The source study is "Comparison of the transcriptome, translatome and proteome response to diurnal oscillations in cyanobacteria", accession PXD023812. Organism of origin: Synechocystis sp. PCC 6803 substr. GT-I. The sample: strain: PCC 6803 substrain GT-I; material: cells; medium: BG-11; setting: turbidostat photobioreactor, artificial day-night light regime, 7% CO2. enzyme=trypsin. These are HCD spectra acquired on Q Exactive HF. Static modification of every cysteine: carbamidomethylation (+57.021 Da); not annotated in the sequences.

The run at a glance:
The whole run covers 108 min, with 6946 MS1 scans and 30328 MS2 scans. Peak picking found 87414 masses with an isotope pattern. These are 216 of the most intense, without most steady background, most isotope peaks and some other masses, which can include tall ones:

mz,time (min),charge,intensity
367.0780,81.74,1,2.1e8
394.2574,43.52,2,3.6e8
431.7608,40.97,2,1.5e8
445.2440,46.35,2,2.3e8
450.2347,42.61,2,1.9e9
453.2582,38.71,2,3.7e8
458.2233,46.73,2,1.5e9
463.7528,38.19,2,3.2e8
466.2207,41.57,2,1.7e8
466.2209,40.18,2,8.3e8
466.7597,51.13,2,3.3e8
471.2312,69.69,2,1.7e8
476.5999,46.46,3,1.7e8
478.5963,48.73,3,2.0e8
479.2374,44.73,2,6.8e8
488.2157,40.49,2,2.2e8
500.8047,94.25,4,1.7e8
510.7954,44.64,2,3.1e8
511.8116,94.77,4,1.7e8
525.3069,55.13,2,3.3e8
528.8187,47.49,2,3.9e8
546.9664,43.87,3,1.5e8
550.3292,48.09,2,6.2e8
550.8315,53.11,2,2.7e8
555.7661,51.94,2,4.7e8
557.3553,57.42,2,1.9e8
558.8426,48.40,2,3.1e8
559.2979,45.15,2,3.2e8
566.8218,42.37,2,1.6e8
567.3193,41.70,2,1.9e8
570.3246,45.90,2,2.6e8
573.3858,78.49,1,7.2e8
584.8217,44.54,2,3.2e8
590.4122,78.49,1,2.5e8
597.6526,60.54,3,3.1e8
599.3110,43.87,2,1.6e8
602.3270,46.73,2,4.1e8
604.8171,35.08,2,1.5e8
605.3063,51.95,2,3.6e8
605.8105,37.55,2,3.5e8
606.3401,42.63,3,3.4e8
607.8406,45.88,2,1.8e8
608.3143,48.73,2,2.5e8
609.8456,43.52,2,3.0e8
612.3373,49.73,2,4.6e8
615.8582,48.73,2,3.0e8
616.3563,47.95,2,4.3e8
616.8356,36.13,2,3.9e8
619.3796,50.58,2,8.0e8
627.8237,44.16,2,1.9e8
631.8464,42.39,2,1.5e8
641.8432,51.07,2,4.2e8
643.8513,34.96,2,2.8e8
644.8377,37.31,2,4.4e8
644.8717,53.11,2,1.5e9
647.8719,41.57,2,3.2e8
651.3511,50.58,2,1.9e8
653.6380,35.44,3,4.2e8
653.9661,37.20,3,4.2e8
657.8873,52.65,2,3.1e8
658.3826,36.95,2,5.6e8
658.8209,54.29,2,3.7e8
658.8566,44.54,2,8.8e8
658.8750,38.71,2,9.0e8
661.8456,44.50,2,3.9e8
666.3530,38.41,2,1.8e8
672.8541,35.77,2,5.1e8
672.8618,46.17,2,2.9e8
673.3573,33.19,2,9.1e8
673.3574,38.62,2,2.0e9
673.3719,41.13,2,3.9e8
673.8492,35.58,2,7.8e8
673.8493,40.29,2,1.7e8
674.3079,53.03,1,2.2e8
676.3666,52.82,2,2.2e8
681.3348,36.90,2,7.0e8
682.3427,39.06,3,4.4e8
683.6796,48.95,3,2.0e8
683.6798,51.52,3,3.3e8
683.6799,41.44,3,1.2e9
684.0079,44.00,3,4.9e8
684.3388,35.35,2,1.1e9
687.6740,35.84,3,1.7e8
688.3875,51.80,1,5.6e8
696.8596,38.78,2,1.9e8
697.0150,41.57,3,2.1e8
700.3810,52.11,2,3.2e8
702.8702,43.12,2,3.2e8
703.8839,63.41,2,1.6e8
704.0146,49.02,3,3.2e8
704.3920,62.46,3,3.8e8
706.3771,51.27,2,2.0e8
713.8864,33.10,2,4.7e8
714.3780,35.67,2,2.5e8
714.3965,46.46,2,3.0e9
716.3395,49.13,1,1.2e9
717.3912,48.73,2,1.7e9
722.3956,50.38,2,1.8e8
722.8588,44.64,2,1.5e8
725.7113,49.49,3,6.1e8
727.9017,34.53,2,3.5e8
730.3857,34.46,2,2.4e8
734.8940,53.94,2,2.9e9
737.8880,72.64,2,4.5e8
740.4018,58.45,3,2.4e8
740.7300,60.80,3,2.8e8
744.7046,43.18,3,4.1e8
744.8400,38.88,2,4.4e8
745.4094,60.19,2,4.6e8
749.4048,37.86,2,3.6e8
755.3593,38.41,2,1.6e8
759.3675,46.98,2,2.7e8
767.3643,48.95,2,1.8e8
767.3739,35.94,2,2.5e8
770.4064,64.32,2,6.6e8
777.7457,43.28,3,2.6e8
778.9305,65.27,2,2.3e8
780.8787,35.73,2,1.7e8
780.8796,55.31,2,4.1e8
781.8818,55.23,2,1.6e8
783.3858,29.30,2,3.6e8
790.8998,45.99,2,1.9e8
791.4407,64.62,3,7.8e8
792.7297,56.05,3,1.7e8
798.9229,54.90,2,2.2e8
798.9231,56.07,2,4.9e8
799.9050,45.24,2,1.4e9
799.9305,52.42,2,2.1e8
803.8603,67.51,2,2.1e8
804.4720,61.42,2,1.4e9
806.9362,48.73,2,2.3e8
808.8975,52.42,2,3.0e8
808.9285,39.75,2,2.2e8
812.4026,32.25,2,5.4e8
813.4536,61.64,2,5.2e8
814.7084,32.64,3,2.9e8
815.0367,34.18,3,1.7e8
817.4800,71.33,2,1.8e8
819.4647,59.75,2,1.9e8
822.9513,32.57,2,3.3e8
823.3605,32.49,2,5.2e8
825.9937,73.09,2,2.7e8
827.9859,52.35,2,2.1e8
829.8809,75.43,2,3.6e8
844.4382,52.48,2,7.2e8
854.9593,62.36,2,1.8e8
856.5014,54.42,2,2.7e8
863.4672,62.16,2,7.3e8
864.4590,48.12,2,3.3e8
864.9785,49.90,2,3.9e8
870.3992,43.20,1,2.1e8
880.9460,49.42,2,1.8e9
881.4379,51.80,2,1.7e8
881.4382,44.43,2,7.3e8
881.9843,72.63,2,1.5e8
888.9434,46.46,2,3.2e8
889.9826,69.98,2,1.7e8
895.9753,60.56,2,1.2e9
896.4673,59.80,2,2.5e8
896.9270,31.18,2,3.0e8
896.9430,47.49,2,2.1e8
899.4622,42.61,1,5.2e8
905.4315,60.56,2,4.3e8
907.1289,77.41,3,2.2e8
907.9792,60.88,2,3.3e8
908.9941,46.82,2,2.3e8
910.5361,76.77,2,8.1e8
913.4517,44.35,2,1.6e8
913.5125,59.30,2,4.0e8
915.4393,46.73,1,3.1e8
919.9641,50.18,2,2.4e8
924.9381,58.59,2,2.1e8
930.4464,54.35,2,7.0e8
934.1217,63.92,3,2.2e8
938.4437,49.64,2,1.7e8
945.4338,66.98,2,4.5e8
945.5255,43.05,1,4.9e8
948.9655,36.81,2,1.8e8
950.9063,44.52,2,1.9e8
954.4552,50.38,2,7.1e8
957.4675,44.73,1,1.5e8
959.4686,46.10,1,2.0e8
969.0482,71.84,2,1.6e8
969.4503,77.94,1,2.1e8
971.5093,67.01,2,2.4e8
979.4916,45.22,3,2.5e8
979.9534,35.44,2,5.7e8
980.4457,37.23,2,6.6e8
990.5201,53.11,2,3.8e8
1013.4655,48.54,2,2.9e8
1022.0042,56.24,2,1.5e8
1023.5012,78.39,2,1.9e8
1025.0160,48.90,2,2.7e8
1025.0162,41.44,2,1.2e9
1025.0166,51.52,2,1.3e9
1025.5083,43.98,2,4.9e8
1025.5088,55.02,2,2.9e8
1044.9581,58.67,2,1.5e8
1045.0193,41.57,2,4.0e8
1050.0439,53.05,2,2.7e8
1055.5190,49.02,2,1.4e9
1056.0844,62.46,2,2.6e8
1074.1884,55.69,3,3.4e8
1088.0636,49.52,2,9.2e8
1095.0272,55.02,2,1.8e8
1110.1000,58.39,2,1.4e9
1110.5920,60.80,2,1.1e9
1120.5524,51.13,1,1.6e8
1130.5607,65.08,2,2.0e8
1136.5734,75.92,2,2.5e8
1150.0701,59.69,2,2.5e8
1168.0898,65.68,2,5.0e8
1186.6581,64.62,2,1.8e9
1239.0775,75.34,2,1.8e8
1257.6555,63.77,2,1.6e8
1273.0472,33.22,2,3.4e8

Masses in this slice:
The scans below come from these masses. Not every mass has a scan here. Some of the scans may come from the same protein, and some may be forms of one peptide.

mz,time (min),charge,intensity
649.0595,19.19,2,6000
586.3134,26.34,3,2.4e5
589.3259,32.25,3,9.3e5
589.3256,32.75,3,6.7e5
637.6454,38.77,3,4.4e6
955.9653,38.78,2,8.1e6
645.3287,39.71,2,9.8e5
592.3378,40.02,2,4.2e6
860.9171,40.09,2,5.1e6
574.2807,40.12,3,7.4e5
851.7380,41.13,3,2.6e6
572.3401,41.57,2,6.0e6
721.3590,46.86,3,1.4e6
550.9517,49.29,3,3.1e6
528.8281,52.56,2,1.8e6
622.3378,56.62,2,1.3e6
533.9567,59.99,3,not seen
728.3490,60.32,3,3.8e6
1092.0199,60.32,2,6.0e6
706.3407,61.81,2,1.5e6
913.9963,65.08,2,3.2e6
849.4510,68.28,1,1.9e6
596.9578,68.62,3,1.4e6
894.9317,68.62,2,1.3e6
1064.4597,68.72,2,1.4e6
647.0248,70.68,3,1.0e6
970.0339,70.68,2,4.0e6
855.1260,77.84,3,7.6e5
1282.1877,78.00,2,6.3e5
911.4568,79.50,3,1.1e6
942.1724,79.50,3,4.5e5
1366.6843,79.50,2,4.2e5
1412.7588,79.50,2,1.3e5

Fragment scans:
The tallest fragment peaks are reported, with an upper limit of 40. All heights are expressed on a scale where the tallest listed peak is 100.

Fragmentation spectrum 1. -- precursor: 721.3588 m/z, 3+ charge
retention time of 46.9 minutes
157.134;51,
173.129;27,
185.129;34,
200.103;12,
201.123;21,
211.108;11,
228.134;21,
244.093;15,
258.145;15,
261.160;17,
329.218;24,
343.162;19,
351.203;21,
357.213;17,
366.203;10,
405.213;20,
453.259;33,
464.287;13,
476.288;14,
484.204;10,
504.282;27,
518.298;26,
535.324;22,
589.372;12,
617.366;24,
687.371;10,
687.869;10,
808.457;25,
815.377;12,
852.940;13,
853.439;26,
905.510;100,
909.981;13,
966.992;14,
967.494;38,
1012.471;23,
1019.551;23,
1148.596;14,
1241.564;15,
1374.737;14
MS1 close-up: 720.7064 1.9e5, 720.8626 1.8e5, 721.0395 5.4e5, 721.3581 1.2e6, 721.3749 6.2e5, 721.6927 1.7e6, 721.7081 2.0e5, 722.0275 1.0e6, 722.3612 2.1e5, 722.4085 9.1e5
Annotated peaks: 157.134 = a2 | 173.129 = internal TV-CO | 185.129 = b2 | 200.103 = internal AQ | 201.123 = internal TV | 244.093 = internal EN | 258.145 = internal GTV | 351.203 = y3 | 453.259 = y9++ | 464.287 = y4 | 518.298 = y5-NH3 | 535.324 = y5 | 617.366 = y6-NH3 | 808.457 = y8 | 815.377 = b8 | 905.510 = y9 | 1019.551 = y10 | 1148.596 = y11
First choice: ALEN[+0.9840]GTVEAQENPSSVALGFK (80%)
From: C4-dicarboxylase binding protein (dctP, P73589), if the peptide is right

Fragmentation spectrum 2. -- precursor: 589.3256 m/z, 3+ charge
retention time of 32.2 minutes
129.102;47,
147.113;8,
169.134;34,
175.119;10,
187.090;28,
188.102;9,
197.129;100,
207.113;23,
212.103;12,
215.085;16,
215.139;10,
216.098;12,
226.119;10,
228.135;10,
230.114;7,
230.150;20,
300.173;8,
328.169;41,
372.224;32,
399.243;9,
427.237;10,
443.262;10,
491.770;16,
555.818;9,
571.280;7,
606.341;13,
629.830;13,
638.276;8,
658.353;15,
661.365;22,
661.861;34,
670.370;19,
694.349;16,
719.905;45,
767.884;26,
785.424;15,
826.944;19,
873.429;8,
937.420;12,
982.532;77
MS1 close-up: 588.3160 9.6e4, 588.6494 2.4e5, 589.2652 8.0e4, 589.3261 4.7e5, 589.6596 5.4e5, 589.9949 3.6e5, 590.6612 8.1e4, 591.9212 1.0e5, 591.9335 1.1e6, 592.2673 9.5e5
Annotated peaks: 129.102 = y1-H2O | 147.113 = y1 | 169.134 = a2 | 188.102 = internal SQ-CO | 197.129 = b2 | 212.103 = internal PN | 216.098 = internal SQ | 226.119 = internal PQ | 228.135 = internal VQ | 230.114 = internal QT | 230.150 = internal TK | 300.173 = a3 | 328.169 = b3 | 372.224 = y3 | 399.243 = a4 | 427.237 = b4 | 443.262 = y4 | 491.770 = y9++ | 555.818 = y10++ | 606.341 = y11++ | 658.353 = y6 | 661.365 = y12-H2O++ | 661.861 = y12-NH3++ | 670.370 = y12++ | 719.905 = y13++ | 785.424 = y14++ | 982.532 = y9
First choice: [+26.0157]-LGMVQTKPNLSQAPQK (70%)
From: C4-dicarboxylase binding protein (dctP, P73589), if the peptide is right

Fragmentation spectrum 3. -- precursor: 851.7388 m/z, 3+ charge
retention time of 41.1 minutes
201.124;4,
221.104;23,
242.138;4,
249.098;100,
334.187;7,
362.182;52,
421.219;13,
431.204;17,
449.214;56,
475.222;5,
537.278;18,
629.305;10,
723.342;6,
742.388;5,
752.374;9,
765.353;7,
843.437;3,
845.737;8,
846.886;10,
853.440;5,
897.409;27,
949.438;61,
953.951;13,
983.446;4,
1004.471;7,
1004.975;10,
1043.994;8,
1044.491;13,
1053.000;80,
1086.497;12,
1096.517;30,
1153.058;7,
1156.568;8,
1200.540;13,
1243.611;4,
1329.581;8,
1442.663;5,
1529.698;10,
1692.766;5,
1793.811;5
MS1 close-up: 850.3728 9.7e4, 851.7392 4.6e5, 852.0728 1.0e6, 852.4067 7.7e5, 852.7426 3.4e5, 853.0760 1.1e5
Annotated peaks: 201.124 = internal LS | 221.104 = a2 | 249.098 = b2 | 334.187 = a3 | 362.182 = b3 | 421.219 = a4 | 431.204 = b4-H2O | 449.214 = b4 | 475.222 = y8++ | 537.278 = y4 | 629.305 = b6-H2O | 723.342 = y6 | 742.388 = b7-H2O | 765.353 = y13++ | 843.437 = b8-H2O | 845.737 = p-H2O+++ | 846.886 = y14++ | 897.409 = y15++ | 949.438 = y8 | 953.951 = y16++ | 1004.471 = y17++ | 1004.975 = y17++ iso1 | 1043.994 = y18-H2O++ | 1044.491 = y18-NH3++ | 1053.000 = y18++ | 1086.497 = y9 | 1096.517 = y19++ | 1153.058 = y20++ | 1200.540 = y10 | 1329.581 = y11 | 1442.663 = y12 | 1529.698 = y13 | 1692.766 = y14 | 1793.811 = y15
First choice: [-17.0265]-QHLSPTITYSLENHPEADYQAR (99%)
From: UDP-N-acetylmuramate--L-alanine ligase (murC, P74528)

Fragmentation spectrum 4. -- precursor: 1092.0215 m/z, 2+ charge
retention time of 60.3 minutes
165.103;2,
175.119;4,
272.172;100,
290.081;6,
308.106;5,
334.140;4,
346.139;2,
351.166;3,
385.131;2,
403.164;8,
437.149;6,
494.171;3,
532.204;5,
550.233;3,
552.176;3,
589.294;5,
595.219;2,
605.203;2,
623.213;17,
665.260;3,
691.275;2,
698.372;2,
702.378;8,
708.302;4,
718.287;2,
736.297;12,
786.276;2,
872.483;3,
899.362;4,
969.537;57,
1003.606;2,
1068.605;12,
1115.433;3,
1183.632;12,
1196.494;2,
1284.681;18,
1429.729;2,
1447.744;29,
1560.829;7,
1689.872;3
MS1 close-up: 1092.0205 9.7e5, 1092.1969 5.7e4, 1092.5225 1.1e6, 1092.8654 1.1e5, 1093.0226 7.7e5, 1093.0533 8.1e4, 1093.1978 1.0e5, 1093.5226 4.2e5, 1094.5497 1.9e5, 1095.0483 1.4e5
Annotated peaks: 175.119 = y1 | 272.172 = y2 | 290.081 = internal CE | 308.106 = internal FC | 334.140 = b3 | 403.164 = internal CEI | 437.149 = internal FCE | 494.171 = b4 | 550.233 = internal FCEI | 552.176 = internal DFCE | 589.294 = y5 | 595.219 = a5 | 605.203 = b5-H2O | 623.213 = b5 | 702.378 = y6 | 708.302 = a6 | 718.287 = b6-H2O | 736.297 = b6 | 872.483 = y8 | 899.362 = b7 | 969.537 = y9 | 1068.605 = y10 | 1115.433 = b9 | 1183.632 = y11 | 1196.494 = b10-H2O | 1284.681 = y12 | 1429.729 = y13-H2O | 1447.744 = y13 | 1560.829 = y14 | 1689.872 = y15
First choice: ADFCEIYTDVPGILTTDPR (99%)
From: aspartate kinase (lysC, P74569)

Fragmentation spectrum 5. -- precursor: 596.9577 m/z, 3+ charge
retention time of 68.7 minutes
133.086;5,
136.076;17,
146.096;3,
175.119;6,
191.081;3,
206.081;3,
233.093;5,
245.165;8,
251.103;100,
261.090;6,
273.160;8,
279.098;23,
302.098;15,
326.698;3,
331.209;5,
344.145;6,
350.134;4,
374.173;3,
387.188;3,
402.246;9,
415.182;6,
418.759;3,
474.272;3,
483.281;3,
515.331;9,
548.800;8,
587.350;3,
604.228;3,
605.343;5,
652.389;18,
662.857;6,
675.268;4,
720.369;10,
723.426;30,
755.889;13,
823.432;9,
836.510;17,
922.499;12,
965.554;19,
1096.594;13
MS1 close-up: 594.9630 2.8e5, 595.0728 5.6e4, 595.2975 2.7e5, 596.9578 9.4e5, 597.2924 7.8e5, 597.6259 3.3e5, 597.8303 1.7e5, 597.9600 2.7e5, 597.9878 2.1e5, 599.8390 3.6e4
Annotated peaks: 136.076 = immonium Y | 175.119 = y1 | 251.103 = a2 | 261.090 = b2-H2O | 279.098 = b2 | 302.098 = internal ADD | 326.698 = y6++ | 331.209 = y3 | 344.145 = internal DDL | 350.134 = b3 | 374.173 = internal LME | 402.246 = y4 | 415.182 = internal ADDL | 418.759 = y8++ | 474.272 = y9-H2O++ | 483.281 = y9++ | 515.331 = y5 | 548.800 = y10++ | 605.343 = y11++ | 652.389 = y6 | 662.857 = y12++ | 675.268 = b6-H2O | 720.369 = y13++ | 723.426 = y7 | 755.889 = y14++ | 836.510 = y8 | 965.554 = y9 | 1096.594 = y10
First choice: DYADDLMEIAHLAGVR (99%)
From: Slr0440 protein (slr0440, Q55130)

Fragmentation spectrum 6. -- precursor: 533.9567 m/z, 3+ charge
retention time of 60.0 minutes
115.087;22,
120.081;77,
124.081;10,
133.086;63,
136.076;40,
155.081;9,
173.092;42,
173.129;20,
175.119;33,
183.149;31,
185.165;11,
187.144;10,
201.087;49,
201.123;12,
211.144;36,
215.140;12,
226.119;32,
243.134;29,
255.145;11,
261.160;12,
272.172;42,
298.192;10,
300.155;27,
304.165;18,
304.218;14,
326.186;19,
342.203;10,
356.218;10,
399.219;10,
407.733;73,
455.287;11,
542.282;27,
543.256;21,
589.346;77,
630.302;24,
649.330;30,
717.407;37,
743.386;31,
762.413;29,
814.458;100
Annotated peaks: 120.081 = immonium F | 173.092 = a2 | 175.119 = y1 | 183.149 = internal LP-CO | 201.087 = b2 | 211.144 = internal LP | 215.140 = internal LE-CO | 226.119 = internal PQ | 243.134 = internal LE | 255.145 = y2-NH3 | 261.160 = internal FL | 272.172 = y2 | 300.155 = b3 | 342.203 = internal EVL | 356.218 = internal LEI | 399.219 = y7-NH3++ | 407.733 = y7++ | 455.287 = internal VLEI | 542.282 = b5 | 589.346 = y5 | 717.407 = y6 | 814.458 = y7
First choice: AEVLEIMPQGFLPR (99%)
From: Sll1381 protein (sll1381, P74161)

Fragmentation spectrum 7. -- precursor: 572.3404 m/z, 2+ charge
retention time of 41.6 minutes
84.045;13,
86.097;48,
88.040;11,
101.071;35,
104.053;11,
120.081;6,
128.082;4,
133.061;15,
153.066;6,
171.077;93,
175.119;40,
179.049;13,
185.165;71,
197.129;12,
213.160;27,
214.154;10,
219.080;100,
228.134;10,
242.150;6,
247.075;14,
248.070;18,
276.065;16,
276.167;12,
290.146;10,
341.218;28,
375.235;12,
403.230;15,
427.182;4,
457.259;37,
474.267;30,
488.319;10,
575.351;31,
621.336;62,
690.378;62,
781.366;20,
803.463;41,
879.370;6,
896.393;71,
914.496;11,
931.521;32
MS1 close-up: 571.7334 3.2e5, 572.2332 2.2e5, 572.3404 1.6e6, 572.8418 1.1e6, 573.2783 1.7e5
Annotated peaks: -
First choice: no peptide assigned

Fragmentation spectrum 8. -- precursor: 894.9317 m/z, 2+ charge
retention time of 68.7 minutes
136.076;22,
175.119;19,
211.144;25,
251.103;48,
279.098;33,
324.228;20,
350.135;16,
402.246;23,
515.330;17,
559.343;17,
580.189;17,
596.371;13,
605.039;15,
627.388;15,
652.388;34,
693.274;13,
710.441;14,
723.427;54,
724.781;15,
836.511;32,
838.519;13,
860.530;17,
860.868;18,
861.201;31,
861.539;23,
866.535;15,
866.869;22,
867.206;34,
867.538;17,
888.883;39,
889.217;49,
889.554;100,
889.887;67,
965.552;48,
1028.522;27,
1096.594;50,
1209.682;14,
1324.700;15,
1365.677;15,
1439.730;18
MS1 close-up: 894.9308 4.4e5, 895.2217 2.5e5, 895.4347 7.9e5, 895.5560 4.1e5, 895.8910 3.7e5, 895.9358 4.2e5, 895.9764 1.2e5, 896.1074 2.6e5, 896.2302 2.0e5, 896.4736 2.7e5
Same neutral mass as scan 5, at another charge and at about the same time. The peaks in common include scan 5's y1, y4, y5, y6, y7, y8, y9 and y10.
Annotated peaks: 136.076 = immonium Y | 175.119 = y1 | 251.103 = a2 | 279.098 = b2 | 350.135 = b3 | 402.246 = y4 | 515.330 = y5 | 580.189 = b5 | 652.388 = y6 | 693.274 = b6 | 723.427 = y7 | 836.511 = y8 | 965.552 = y9 | 1096.594 = y10 | 1209.682 = y11 | 1324.700 = y12 | 1439.730 = y13
First choice: DYADDLMEIAHLAGVR (99%)
From: Slr0440 protein (slr0440, Q55130)

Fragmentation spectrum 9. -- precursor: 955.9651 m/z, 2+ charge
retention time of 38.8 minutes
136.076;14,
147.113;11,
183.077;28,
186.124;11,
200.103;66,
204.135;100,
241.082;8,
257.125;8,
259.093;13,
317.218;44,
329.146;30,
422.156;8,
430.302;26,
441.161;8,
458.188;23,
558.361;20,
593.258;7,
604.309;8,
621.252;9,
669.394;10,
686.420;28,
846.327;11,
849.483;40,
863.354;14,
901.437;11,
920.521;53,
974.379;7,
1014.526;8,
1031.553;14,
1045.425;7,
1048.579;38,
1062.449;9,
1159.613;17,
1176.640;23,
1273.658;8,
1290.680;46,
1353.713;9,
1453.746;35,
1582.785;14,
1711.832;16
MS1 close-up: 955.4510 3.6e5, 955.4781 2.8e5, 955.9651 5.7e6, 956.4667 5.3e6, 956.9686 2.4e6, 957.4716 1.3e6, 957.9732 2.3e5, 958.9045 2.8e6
Annotated peaks: 136.076 = immonium Y | 147.113 = y1 | 183.077 = b2-NH3 | 186.124 = y2-H2O | 200.103 = b2 | 204.135 = y2 | 241.082 = internal EE-H2O | 257.125 = internal QQ | 259.093 = internal EE | 317.218 = y3 | 329.146 = b3 | 422.156 = internal EEY | 430.302 = y4 | 441.161 = b4-NH3 | 458.188 = b4 | 558.361 = y5 | 593.258 = a5 | 621.252 = b5 | 669.394 = y6-NH3 | 686.420 = y6 | 846.327 = b7-NH3 | 849.483 = y7 | 863.354 = b7 | 920.521 = y8 | 974.379 = b8-NH3 | 1031.553 = y9-NH3 | 1045.425 = b9-NH3 | 1048.579 = y9 | 1062.449 = b9 | 1159.613 = y10-NH3 | 1176.640 = y10 | 1273.658 = y11-NH3 | 1290.680 = y11 | 1453.746 = y12 | 1582.785 = y13 | 1711.832 = y14
First choice: AQEEYNQQAYQQLIGK (99%)
From: C4-dicarboxylase binding protein (dctP, P73589)

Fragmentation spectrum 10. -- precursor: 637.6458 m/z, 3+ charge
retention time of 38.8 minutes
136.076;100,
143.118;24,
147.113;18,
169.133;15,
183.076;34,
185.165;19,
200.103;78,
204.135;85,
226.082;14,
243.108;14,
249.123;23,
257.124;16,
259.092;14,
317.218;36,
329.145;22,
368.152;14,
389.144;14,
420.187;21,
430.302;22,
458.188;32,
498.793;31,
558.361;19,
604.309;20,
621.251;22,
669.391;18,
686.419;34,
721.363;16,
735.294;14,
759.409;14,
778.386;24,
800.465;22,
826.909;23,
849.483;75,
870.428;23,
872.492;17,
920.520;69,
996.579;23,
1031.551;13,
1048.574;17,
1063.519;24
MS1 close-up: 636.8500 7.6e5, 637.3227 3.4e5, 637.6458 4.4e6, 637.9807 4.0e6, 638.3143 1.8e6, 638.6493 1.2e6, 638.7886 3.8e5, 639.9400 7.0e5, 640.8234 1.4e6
Same neutral mass as scan 9, in a different charge state and at about the same time. Recurring here: scan 9's y2, y3, y4, y5, y6, y7, y8 and y9.
Annotated peaks: 136.076 = immonium Y | 147.113 = y1 | 183.076 = b2-NH3 | 200.103 = b2 | 204.135 = y2 | 243.108 = internal NQ | 257.124 = internal QQ | 259.092 = internal EE | 317.218 = y3 | 329.145 = b3 | 420.187 = internal YQQ | 430.302 = y4 | 458.188 = b4 | 558.361 = y5 | 621.251 = b5 | 669.391 = y6-NH3 | 686.419 = y6 | 735.294 = b6 | 849.483 = y7 | 920.520 = y8 | 1031.551 = y9-NH3 | 1048.574 = y9
First choice: AQEEYNQQAYQQLIGK (99%)
From: C4-dicarboxylase binding protein (dctP, P73589)

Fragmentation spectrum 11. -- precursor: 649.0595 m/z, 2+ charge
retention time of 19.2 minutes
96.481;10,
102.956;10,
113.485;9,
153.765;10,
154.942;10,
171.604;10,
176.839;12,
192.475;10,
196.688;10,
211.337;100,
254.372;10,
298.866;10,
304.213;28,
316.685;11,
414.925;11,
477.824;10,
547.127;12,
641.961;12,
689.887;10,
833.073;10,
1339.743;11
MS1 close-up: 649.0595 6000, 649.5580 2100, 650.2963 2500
Annotated peaks: -
First choice: unassigned

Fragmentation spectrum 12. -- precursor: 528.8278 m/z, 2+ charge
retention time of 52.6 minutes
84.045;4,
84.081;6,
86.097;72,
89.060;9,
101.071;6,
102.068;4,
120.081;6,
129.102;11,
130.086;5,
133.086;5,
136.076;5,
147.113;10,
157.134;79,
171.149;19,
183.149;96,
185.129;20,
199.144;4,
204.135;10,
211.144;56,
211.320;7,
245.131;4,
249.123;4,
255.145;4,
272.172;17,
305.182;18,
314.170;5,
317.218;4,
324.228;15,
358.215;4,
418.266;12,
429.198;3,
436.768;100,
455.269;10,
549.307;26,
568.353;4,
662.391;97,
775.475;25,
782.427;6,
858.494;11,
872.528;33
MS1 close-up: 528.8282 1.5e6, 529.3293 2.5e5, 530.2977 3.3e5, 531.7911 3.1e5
Annotated peaks: 84.081 = immonium K-NH3 | 86.097 = immonium L/I | 129.102 = y1-H2O | 130.086 = y1-NH3 | 147.113 = y1 | 157.134 = a2 | 183.149 = internal IP-CO | 185.129 = b2 | 204.135 = y2 | 211.144 = internal IP | 245.131 = internal IM | 305.182 = y3 | 324.228 = internal IPI | 358.215 = internal IIM | 418.266 = y4 | 436.768 = y8++ | 455.269 = internal PIIM | 549.307 = y5 | 568.353 = internal PIIML | 662.391 = y6 | 775.475 = y7 | 872.528 = y8
First choice: AIPIIMLTGK (99%)
From: PatA subfamily (slr1041, P73005)

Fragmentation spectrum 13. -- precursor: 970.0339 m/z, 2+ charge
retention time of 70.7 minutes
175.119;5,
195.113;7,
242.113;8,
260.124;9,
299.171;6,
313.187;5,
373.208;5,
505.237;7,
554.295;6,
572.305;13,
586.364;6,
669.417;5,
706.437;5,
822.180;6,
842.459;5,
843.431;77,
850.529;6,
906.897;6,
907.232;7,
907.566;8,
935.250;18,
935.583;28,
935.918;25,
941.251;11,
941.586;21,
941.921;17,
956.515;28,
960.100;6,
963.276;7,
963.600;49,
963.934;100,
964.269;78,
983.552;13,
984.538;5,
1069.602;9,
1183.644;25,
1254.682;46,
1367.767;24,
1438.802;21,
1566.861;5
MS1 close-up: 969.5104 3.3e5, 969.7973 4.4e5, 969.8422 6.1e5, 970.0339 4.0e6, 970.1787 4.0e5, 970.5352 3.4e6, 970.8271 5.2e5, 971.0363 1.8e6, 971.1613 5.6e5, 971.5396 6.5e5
Annotated peaks: 175.119 = y1 | 242.113 = b3-H2O | 260.124 = b3 | 299.171 = internal IAN | 313.187 = internal ALQ | 373.208 = b4 | 505.237 = y5 | 554.295 = b6-H2O | 572.305 = b6 | 843.431 = y8 | 956.515 = y9 | 983.552 = b10 | 1069.602 = y10 | 1183.644 = y11 | 1254.682 = y12 | 1367.767 = y13 | 1438.802 = y14 | 1566.861 = y15
First choice: TSALQAIANLLPQLSGGER (99%)
From: Sll7034 protein (sll7034, Q6ZEG4)

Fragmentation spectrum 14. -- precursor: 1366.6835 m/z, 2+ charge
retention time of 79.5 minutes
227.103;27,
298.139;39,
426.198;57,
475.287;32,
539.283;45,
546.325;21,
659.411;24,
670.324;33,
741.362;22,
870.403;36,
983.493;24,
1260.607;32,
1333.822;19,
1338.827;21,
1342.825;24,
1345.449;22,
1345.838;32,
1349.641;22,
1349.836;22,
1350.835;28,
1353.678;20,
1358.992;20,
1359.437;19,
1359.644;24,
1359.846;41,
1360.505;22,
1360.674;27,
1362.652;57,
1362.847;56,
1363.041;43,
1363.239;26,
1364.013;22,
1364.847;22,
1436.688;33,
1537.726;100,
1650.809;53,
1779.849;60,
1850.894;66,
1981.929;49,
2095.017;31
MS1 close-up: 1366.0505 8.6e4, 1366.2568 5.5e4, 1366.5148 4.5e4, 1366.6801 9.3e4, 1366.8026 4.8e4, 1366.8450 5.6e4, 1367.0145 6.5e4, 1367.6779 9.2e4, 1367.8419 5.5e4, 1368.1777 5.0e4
Annotated peaks: 298.139 = internal PEA | 426.198 = internal PEAQ | 475.287 = y5 | 539.283 = internal PEAQL | 546.325 = y6 | 659.411 = y7 | 670.324 = internal PEAQLM | 1260.607 = y23++ | 1436.688 = y13 | 1537.726 = y14 | 1650.809 = y15 | 1779.849 = y16 | 1850.894 = y17 | 1981.929 = y18 | 2095.017 = y19
First choice: LVPEAQLMAEITCDEMLELASLGAK (90%)
From: aspartate kinase (lysC, P74569)

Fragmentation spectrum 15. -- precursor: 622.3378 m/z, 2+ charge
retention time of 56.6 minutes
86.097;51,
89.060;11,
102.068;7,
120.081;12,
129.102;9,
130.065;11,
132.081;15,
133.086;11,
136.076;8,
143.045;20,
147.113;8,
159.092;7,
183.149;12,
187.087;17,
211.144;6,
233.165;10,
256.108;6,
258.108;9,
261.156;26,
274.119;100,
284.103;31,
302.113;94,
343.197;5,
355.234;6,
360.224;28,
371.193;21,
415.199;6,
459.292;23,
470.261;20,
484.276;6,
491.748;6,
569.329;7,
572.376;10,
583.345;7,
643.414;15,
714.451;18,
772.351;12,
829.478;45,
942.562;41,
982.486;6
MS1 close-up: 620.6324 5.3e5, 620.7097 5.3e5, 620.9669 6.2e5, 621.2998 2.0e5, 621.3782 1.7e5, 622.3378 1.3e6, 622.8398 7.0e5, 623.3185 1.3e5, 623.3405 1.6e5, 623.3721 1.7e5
Annotated peaks: 86.097 = immonium L/I | 129.102 = y1-H2O | 147.113 = y1 | 159.092 = immonium W | 258.108 = internal DAA | 261.156 = y2 | 274.119 = a2 | 284.103 = b2-H2O | 302.113 = b2 | 343.197 = y3-NH3 | 355.234 = internal AAIV | 360.224 = y3 | 371.193 = internal LDAA | 415.199 = b3 | 459.292 = y4 | 572.376 = y5 | 643.414 = y6 | 714.451 = y7 | 829.478 = y8 | 942.562 = y9
First choice: DWLDAAIVVNK (99%)
From: aspartate kinase (lysC, P74569)

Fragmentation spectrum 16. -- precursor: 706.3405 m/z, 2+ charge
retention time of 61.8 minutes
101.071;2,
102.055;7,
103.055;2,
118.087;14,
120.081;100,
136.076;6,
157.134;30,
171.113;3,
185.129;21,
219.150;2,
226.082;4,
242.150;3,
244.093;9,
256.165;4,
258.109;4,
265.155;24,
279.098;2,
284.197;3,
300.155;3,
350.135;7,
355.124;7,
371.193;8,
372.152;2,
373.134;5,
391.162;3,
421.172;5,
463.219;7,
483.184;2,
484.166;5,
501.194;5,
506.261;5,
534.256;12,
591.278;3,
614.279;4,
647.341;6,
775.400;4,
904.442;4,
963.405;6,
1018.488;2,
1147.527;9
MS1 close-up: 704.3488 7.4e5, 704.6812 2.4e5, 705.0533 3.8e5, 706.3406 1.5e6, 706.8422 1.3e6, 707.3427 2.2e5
Annotated peaks: 101.071 = immonium Q | 102.055 = immonium E | 118.087 = y1 | 120.081 = immonium F | 136.076 = immonium Y | 157.134 = a2 | 185.129 = b2 | 226.082 = internal EN-H2O | 242.150 = internal LQ | 244.093 = internal EN | 256.165 = b3 | 258.109 = internal QE | 265.155 = y2 | 279.098 = internal DY | 300.155 = internal IAD | 350.135 = internal ADY | 355.124 = internal ENE-H2O | 371.193 = b4 | 372.152 = internal QEN | 373.134 = internal ENE | 391.162 = internal NEF | 463.219 = internal IADY | 501.194 = internal QENE | 506.261 = a5 | 534.256 = b5 | 647.341 = b6 | 775.400 = b7 | 904.442 = b8 | 1018.488 = b9 | 1147.527 = b10
First choice: AIADYLQENEFV (99%)
From: Slr0440 protein (slr0440, Q55130)

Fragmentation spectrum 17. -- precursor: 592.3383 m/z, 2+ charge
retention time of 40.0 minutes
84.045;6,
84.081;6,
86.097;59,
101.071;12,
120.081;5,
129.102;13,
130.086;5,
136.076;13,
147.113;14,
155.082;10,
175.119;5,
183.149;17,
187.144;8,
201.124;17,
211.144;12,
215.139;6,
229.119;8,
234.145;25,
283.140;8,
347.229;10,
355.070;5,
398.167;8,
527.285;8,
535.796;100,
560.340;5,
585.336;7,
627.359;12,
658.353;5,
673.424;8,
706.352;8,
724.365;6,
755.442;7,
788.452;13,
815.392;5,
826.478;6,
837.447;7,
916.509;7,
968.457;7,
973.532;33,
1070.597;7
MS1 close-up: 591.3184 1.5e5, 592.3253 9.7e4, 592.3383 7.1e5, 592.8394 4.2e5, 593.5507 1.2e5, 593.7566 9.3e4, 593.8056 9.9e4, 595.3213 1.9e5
Annotated peaks: 84.045 = immonium Q-NH3 | 84.081 = immonium K-NH3 | 86.097 = immonium L/I | 101.071 = immonium Q | 129.102 = y1-H2O | 130.086 = y1-NH3 | 147.113 = y1 | 155.082 = internal PG | 183.149 = a2 | 201.124 = internal LS | 211.144 = b2 | 229.119 = internal DL | 234.145 = y2 | 283.140 = internal PGQ | 347.229 = y3 | 398.167 = internal PGQD | 527.285 = y10-NH3++ | 535.796 = y10++ | 560.340 = y5 | 673.424 = y6 | 788.452 = y7 | 837.447 = b8 | 916.509 = y8 | 973.532 = y9
First choice: LPGQDLNVLSK (99%)
From: Slr0586 protein (slr0586, P74722)

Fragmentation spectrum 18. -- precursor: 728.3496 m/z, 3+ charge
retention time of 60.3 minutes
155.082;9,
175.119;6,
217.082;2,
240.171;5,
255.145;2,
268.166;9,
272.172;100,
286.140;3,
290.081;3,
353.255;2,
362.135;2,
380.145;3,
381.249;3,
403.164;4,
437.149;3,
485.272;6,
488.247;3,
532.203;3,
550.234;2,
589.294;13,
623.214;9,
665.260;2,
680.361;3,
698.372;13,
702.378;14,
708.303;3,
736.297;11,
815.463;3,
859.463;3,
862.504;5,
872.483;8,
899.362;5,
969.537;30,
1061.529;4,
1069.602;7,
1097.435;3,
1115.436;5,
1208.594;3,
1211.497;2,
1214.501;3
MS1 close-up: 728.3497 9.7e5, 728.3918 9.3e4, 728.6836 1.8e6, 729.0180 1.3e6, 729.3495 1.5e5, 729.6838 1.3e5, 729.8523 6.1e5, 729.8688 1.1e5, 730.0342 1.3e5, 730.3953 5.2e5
The same neutral mass as scan 4, at another charge and at about the same time. The peaks in common include scan 4's b7, b9, y1, y2, y5, y6, y8 and y9.
Annotated peaks: 155.082 = internal PG | 175.119 = y1 | 217.082 = internal TD | 255.145 = y2-NH3 | 268.166 = internal PGI | 272.172 = y2 | 290.081 = internal CE | 362.135 = internal YTD-H2O | 380.145 = internal YTD | 381.249 = internal PGIL | 403.164 = internal CEI | 437.149 = internal FCE | 485.272 = y9++ | 488.247 = y4 | 550.234 = internal FCEI | 589.294 = y5 | 623.214 = b5 | 702.378 = y6 | 708.303 = a6 | 736.297 = b6 | 815.463 = y7 | 872.483 = y8 | 899.362 = b7 | 969.537 = y9 | 1097.435 = b9-H2O | 1115.436 = b9 | 1214.501 = b10
First choice: ADFCEIYTDVPGILTTDPR (99%)
From: aspartate kinase (lysC, P74569)

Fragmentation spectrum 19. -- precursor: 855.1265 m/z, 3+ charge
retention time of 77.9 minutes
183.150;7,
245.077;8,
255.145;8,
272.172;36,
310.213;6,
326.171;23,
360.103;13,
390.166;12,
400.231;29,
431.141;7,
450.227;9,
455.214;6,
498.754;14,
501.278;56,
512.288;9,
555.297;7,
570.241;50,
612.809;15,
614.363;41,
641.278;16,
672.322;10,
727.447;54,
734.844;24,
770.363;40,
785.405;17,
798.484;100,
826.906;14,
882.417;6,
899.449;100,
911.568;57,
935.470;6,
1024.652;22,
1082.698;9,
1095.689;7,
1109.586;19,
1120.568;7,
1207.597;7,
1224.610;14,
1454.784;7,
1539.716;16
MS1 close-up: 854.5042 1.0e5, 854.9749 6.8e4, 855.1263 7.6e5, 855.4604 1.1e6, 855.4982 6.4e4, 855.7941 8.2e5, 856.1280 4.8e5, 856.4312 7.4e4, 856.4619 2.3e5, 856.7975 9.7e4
Annotated peaks: 183.150 = a2 | 245.077 = internal DE | 255.145 = y2-NH3 | 272.172 = y2 | 310.213 = b3 | 326.171 = internal PLD | 360.103 = internal DED | 400.231 = y3 | 431.141 = internal DEDA | 455.214 = internal PLDE | 501.278 = y4 | 512.288 = b5 | 570.241 = internal PLDED | 614.363 = y5 | 641.278 = internal PLDEDA | 672.322 = b6 | 727.447 = y6 | 785.405 = b7 | 798.484 = y7 | 882.417 = b8-NH3 | 899.449 = b8 | 911.568 = y8 | 1024.652 = y9 | 1095.689 = y10 | 1109.586 = b10 | 1207.597 = b11-NH3 | 1224.610 = b11 | 1454.784 = y13 | 1539.716 = b14
First choice: IPVMACLNPLDEDALIAILTQPR (90%); PIVMACLNPLDEDALIAILTQPR (10%)
These differ by one swap of neighbours.
From: ATP-dependent Clp protease ATP-binding subunit ClpX (clpX, Q55510)

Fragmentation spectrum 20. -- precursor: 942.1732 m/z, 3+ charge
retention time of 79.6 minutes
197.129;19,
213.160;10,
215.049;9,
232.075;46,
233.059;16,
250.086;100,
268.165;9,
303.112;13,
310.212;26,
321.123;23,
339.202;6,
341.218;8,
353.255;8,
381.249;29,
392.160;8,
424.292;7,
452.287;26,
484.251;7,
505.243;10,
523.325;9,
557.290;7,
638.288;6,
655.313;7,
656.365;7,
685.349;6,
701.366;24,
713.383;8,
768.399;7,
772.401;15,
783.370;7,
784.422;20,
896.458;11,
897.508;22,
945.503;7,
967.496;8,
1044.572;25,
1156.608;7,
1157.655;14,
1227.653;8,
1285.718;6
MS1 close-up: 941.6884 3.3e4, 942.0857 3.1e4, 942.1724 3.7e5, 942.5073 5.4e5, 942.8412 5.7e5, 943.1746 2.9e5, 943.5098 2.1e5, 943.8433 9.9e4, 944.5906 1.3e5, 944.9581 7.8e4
Annotated peaks: 197.129 = internal PV | 213.160 = b2 | 232.075 = y2-H2O | 250.086 = y2 | 268.165 = internal APV | 303.112 = y3-H2O | 310.212 = internal PVL | 321.123 = y3 | 341.218 = b3 | 381.249 = internal IAPV | 392.160 = y4 | 452.287 = internal PVLAA | 484.251 = internal LNQQ | 505.243 = y5 | 701.366 = y7 | 713.383 = b7 | 772.401 = y8 | 784.422 = b8 | 897.508 = b9 | 1044.572 = b10 | 1157.655 = b11 | 1285.718 = b13
First choice: VLQSGDLALFLGAGNLNQQIAPVLAACA (99%)
From: UDP-N-acetylmuramate--L-alanine ligase (murC, P74528)

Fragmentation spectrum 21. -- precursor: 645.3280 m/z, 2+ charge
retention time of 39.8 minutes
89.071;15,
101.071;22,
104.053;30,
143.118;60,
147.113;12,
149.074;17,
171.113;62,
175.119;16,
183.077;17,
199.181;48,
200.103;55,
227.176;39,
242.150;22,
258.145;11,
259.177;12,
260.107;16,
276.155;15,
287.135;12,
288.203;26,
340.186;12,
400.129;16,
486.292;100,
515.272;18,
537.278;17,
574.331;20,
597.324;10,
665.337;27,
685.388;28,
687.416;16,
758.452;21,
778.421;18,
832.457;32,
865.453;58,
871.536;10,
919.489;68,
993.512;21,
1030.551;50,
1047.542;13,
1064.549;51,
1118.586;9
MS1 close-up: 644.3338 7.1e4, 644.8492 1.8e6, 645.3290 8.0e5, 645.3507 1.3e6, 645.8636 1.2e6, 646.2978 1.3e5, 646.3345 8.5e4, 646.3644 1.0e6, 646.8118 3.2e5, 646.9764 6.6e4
Annotated peaks: 101.071 = immonium Q | 104.053 = immonium M | 175.119 = y1 | 260.107 = b2 | 288.203 = y2 | 1030.551 = y9
First choice: MQGTLNEIDLR (90%)
From: PatA subfamily (slr1041, P73005)
Probably mixed in: GLAQSFAQPLEK (2+), giving 147.113 = y1 | 171.113 = b2 | 242.150 = b3 | 276.155 = y2 | 486.292 = y4 | 685.388 = y6 | 832.457 = y7 | 919.489 = y8 | 1047.542 = y9 | 1118.586 = y10

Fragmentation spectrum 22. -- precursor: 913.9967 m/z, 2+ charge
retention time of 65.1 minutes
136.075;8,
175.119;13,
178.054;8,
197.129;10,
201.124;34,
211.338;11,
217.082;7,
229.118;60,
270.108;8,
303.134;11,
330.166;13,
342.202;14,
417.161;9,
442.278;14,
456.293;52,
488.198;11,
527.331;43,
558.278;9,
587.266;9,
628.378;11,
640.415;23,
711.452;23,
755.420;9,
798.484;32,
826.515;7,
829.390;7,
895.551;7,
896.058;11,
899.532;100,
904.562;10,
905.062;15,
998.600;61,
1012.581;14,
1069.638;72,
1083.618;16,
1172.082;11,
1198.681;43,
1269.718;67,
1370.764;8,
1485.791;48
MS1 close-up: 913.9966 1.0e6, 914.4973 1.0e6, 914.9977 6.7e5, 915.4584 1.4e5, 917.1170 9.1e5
Annotated peaks: 175.119 = y1 | 201.124 = a2 | 217.082 = internal N[+0.9840]T | 229.118 = b2 | 330.166 = internal LN[+0.9840]T | 342.202 = b3 | 417.161 = internal N[+0.9840]TAE | 456.293 = y4 | 527.331 = y5 | 558.278 = b5 | 640.415 = y6 | 711.452 = y7 | 798.484 = y8 | 829.390 = b8 | 899.532 = y9 | 998.600 = y10 | 1069.638 = y11 | 1198.681 = y12 | 1269.718 = y13 | 1370.764 = y14 | 1485.791 = y15
First choice: DLLN[+0.9840]TAEAVTSAIAPALR (99%)
From: aspartate kinase (lysC, P74569)

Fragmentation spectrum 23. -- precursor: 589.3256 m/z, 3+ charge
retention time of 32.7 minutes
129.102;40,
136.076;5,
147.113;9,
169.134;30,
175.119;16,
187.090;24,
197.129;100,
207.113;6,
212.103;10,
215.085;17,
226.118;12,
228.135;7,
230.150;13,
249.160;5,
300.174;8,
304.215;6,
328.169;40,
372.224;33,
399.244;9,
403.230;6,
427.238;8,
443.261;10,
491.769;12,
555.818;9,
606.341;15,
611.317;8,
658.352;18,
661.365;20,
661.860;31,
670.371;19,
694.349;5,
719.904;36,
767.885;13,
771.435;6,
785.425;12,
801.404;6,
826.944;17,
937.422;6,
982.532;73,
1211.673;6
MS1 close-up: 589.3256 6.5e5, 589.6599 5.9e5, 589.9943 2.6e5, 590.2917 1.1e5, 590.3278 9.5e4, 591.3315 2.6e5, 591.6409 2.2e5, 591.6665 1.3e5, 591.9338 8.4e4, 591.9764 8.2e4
Annotated peaks: 129.102 = y1-H2O | 147.113 = y1 | 169.134 = a2 | 197.129 = b2 | 212.103 = internal PN | 226.118 = internal PQ | 228.135 = internal VQ | 230.150 = internal TK | 300.174 = a3 | 328.169 = b3 | 372.224 = y3 | 399.244 = a4 | 427.238 = b4 | 443.261 = y4 | 491.769 = y9++ | 555.818 = y10++ | 606.341 = y11++ | 611.317 = internal PNLSQA | 658.352 = y6 | 661.365 = y12-H2O++ | 661.860 = y12-NH3++ | 670.371 = y12++ | 719.904 = y13++ | 771.435 = y7 | 785.425 = y14++ | 982.532 = y9 | 1211.673 = y11
First choice: [+26.0157]-LGMVQTKPNLSQAPQK (70%)
From: C4-dicarboxylase binding protein (dctP, P73589), if the peptide is right

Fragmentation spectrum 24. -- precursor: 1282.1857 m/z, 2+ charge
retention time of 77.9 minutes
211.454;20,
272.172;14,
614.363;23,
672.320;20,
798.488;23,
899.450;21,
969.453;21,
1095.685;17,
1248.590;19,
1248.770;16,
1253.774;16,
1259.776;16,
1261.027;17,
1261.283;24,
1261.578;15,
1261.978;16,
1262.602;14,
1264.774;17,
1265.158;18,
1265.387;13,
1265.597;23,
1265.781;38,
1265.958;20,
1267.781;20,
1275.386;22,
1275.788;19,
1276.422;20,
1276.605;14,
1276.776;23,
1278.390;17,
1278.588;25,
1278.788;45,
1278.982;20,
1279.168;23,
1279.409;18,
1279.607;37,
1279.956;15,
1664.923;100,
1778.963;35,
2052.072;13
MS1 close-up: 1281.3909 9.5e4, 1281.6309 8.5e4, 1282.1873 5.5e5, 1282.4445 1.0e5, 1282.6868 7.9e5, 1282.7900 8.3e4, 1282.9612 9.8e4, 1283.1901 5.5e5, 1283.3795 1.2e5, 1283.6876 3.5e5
Same neutral mass as scan 19, in a different charge state and at about the same time. Recurring here: that scan's b6, b8, y2, y5, y7 and y10.
Annotated peaks: 272.172 = y2 | 614.363 = y5 | 672.320 = b6 | 798.488 = y7 | 899.450 = b8 | 1095.685 = y10 | 1664.923 = y15 | 1778.963 = y16 | 2052.072 = y18
First choice: IPVMACLNPLDEDALIAILTQPR (90%)
From: ATP-dependent Clp protease ATP-binding subunit ClpX (clpX, Q55510)

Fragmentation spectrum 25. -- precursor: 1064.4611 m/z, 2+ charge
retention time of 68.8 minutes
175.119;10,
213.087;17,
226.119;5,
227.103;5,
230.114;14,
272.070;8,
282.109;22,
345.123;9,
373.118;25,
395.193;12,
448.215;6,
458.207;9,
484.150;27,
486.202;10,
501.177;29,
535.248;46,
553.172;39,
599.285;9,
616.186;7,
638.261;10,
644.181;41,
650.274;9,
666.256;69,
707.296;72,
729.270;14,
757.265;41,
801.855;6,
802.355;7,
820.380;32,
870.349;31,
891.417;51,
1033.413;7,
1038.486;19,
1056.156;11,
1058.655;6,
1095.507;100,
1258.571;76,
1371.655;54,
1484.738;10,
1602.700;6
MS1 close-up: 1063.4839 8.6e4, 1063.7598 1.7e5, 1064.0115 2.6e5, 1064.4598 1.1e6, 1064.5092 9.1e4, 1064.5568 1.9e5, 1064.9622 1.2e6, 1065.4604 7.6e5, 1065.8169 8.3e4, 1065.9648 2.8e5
Annotated peaks: 175.119 = y1 | 213.087 = internal PD | 272.070 = b2 | 373.118 = internal CPD | 448.215 = y4 | 484.150 = b4 | 486.202 = internal PDCI | 535.248 = y5 | 599.285 = internal PDCIL | 616.186 = a5 | 644.181 = b5 | 650.274 = y6 | 707.296 = y7 | 729.270 = a6 | 757.265 = b6 | 820.380 = y8 | 870.349 = b7 | 891.417 = y9 | 1033.413 = b8 | 1038.486 = y10 | 1095.507 = y11 | 1258.571 = y12 | 1371.655 = y13 | 1484.738 = y14
First choice: [-17.0265]-QCPDCILYGFAIGDSGSER (99%)
From: Slr7012 protein (slr7012, Q6ZEI6)

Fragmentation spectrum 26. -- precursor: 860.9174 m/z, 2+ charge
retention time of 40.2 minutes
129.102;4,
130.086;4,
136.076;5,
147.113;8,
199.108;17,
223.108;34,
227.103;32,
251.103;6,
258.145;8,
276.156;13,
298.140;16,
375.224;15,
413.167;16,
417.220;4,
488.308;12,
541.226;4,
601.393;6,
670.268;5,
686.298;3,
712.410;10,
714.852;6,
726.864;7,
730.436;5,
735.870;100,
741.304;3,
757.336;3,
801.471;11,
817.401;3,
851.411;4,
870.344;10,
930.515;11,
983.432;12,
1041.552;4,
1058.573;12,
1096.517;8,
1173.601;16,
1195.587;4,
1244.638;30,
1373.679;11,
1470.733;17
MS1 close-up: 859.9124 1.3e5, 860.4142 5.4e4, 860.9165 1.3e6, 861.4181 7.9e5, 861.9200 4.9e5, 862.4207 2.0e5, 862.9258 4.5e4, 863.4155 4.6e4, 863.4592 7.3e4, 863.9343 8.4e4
Annotated peaks: 129.102 = y1-H2O | 130.086 = y1-NH3 | 136.076 = immonium Y | 147.113 = y1 | 199.108 = internal PE-CO | 223.108 = a2 | 227.103 = internal PE | 251.103 = b2 | 258.145 = y2-H2O | 276.156 = y2 | 298.140 = internal PEA | 375.224 = y3 | 413.167 = internal PEAD | 488.308 = y4 | 541.226 = internal PEADQ | 601.393 = y5 | 670.268 = internal PEADQE | 726.864 = y13-H2O++ | 730.436 = y6 | 735.870 = y13++ | 801.471 = y7 | 817.401 = y14++ | 930.515 = y8 | 1041.552 = y9-NH3 | 1058.573 = y9 | 1173.601 = y10 | 1244.638 = y11 | 1373.679 = y12 | 1470.733 = y13
First choice: SYPEADQEAEIIVEK (99%)
From: aspartate kinase (lysC, P74569)

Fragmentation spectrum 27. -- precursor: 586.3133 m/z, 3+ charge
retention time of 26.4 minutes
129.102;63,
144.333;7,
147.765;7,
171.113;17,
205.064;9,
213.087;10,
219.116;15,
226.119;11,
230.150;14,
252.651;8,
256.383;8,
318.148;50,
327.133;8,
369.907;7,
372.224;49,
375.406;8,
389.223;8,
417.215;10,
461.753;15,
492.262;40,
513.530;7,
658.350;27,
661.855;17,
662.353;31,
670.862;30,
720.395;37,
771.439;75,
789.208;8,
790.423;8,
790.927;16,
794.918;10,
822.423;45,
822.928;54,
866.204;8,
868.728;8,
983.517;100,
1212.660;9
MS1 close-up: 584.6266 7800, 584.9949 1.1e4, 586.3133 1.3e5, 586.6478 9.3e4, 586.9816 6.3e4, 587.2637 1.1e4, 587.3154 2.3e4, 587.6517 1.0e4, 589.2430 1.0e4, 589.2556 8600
Annotated peaks: 129.102 = y1-H2O | 171.113 = b2 | 205.064 = internal GM[+15.9949] | 213.087 = internal PN[+0.9840] | 226.119 = internal PQ | 230.150 = internal TK | 318.148 = b3 | 372.224 = y3 | 389.223 = a4 | 417.215 = b4 | 492.262 = y9++ | 658.350 = y6 | 661.855 = y12-H2O++ | 662.353 = y12-NH3++ | 670.862 = y12++ | 720.395 = y13++ | 771.439 = y7 | 790.423 = y15-CH4SO++ | 822.423 = y15++ | 822.928 = y15++ iso1 | 983.517 = y9 | 1212.660 = y11
First choice: LGM[+15.9949]VQTKPN[+0.9840]LSQAPQK (98%)
From: C4-dicarboxylase binding protein (dctP, P73589)

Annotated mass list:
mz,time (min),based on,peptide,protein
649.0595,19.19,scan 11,unassigned,-
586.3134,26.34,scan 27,LGM[+15.9949]VQTKPN[+0.9840]LSQAPQK,dctP
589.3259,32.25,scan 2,[+26.0157]-LGMVQTKPNLSQAPQK (uncertain),"dctP, if the peptide is right"
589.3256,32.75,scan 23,[+26.0157]-LGMVQTKPNLSQAPQK (uncertain),"dctP, if the peptide is right"
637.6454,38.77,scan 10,AQEEYNQQAYQQLIGK,dctP
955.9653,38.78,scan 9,AQEEYNQQAYQQLIGK,dctP
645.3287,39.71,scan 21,MQGTLNEIDLR,PatA subfamily (P73005)
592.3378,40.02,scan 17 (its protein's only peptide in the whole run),LPGQDLNVLSK,Slr0586 protein (P74722) (rests on one peptide)
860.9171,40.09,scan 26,SYPEADQEAEIIVEK,lysC
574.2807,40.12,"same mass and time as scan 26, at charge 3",SYPEADQEAEIIVEK,lysC
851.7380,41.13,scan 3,[-17.0265]-QHLSPTITYSLENHPEADYQAR,murC
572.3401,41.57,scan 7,unassigned,-
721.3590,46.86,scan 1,ALEN[+0.9840]GTVEAQENPSSVALGFK (uncertain),"dctP, if the peptide is right"
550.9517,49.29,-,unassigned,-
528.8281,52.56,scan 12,AIPIIMLTGK,PatA subfamily (P73005)
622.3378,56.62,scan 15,DWLDAAIVVNK,lysC
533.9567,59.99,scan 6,AEVLEIMPQGFLPR,Sll1381 protein (P74161)
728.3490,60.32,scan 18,ADFCEIYTDVPGILTTDPR,lysC
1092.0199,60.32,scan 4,ADFCEIYTDVPGILTTDPR,lysC
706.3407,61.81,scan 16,AIADYLQENEFV,Slr0440 protein (Q55130)
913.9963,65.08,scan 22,DLLN[+0.9840]TAEAVTSAIAPALR,lysC
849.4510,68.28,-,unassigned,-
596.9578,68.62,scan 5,DYADDLMEIAHLAGVR,Slr0440 protein (Q55130)
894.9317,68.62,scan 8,DYADDLMEIAHLAGVR,Slr0440 protein (Q55130)
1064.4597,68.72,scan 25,[-17.0265]-QCPDCILYGFAIGDSGSER,Slr7012 protein (Q6ZEI6)
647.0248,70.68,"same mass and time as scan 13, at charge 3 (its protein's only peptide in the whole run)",TSALQAIANLLPQLSGGER,Sll7034 protein (Q6ZEG4) (rests on one peptide)
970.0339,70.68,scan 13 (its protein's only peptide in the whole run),TSALQAIANLLPQLSGGER,Sll7034 protein (Q6ZEG4) (rests on one peptide)
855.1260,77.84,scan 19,IPVMACLNPLDEDALIAILTQPR,clpX
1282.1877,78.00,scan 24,IPVMACLNPLDEDALIAILTQPR,clpX
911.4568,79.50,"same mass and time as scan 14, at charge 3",LVPEAQLMAEITCDEMLELASLGAK,lysC
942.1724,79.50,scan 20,VLQSGDLALFLGAGNLNQQIAPVLAACA,murC
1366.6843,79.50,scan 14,LVPEAQLMAEITCDEMLELASLGAK,lysC
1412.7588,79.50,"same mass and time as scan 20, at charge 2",VLQSGDLALFLGAGNLNQQIAPVLAACA,murC

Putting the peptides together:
- Scans 3 and 20: 2 peptides of UDP-N-acetylmuramate--L-alanine ligase (murC, P74528). These scans cover residues 272-293 and 478-505 of its 505 residues.
- Scans 4, 14, 15, 18, 22 and 26: 5 peptides of aspartate kinase (lysC, P74569). These scans cover residues 168-211, 321-353 and 515-525 of its 600 residues.
- Scans 5, 8 and 16: 2 peptides of Slr0440 protein (slr0440, Q55130). These scans cover residues 70-85 and 256-267 of its 267 residues.
- Scans 9, 10 and 27: 2 peptides of C4-dicarboxylase binding protein (dctP, P73589). These scans cover residues 305-336 of its 369 residues. Scans 1, 2 and 23 may belong here too.
- Scans 12 and 21: 2 peptides of PatA subfamily (slr1041, P73005). These scans cover residues 1-11 and 341-350 of its 388 residues.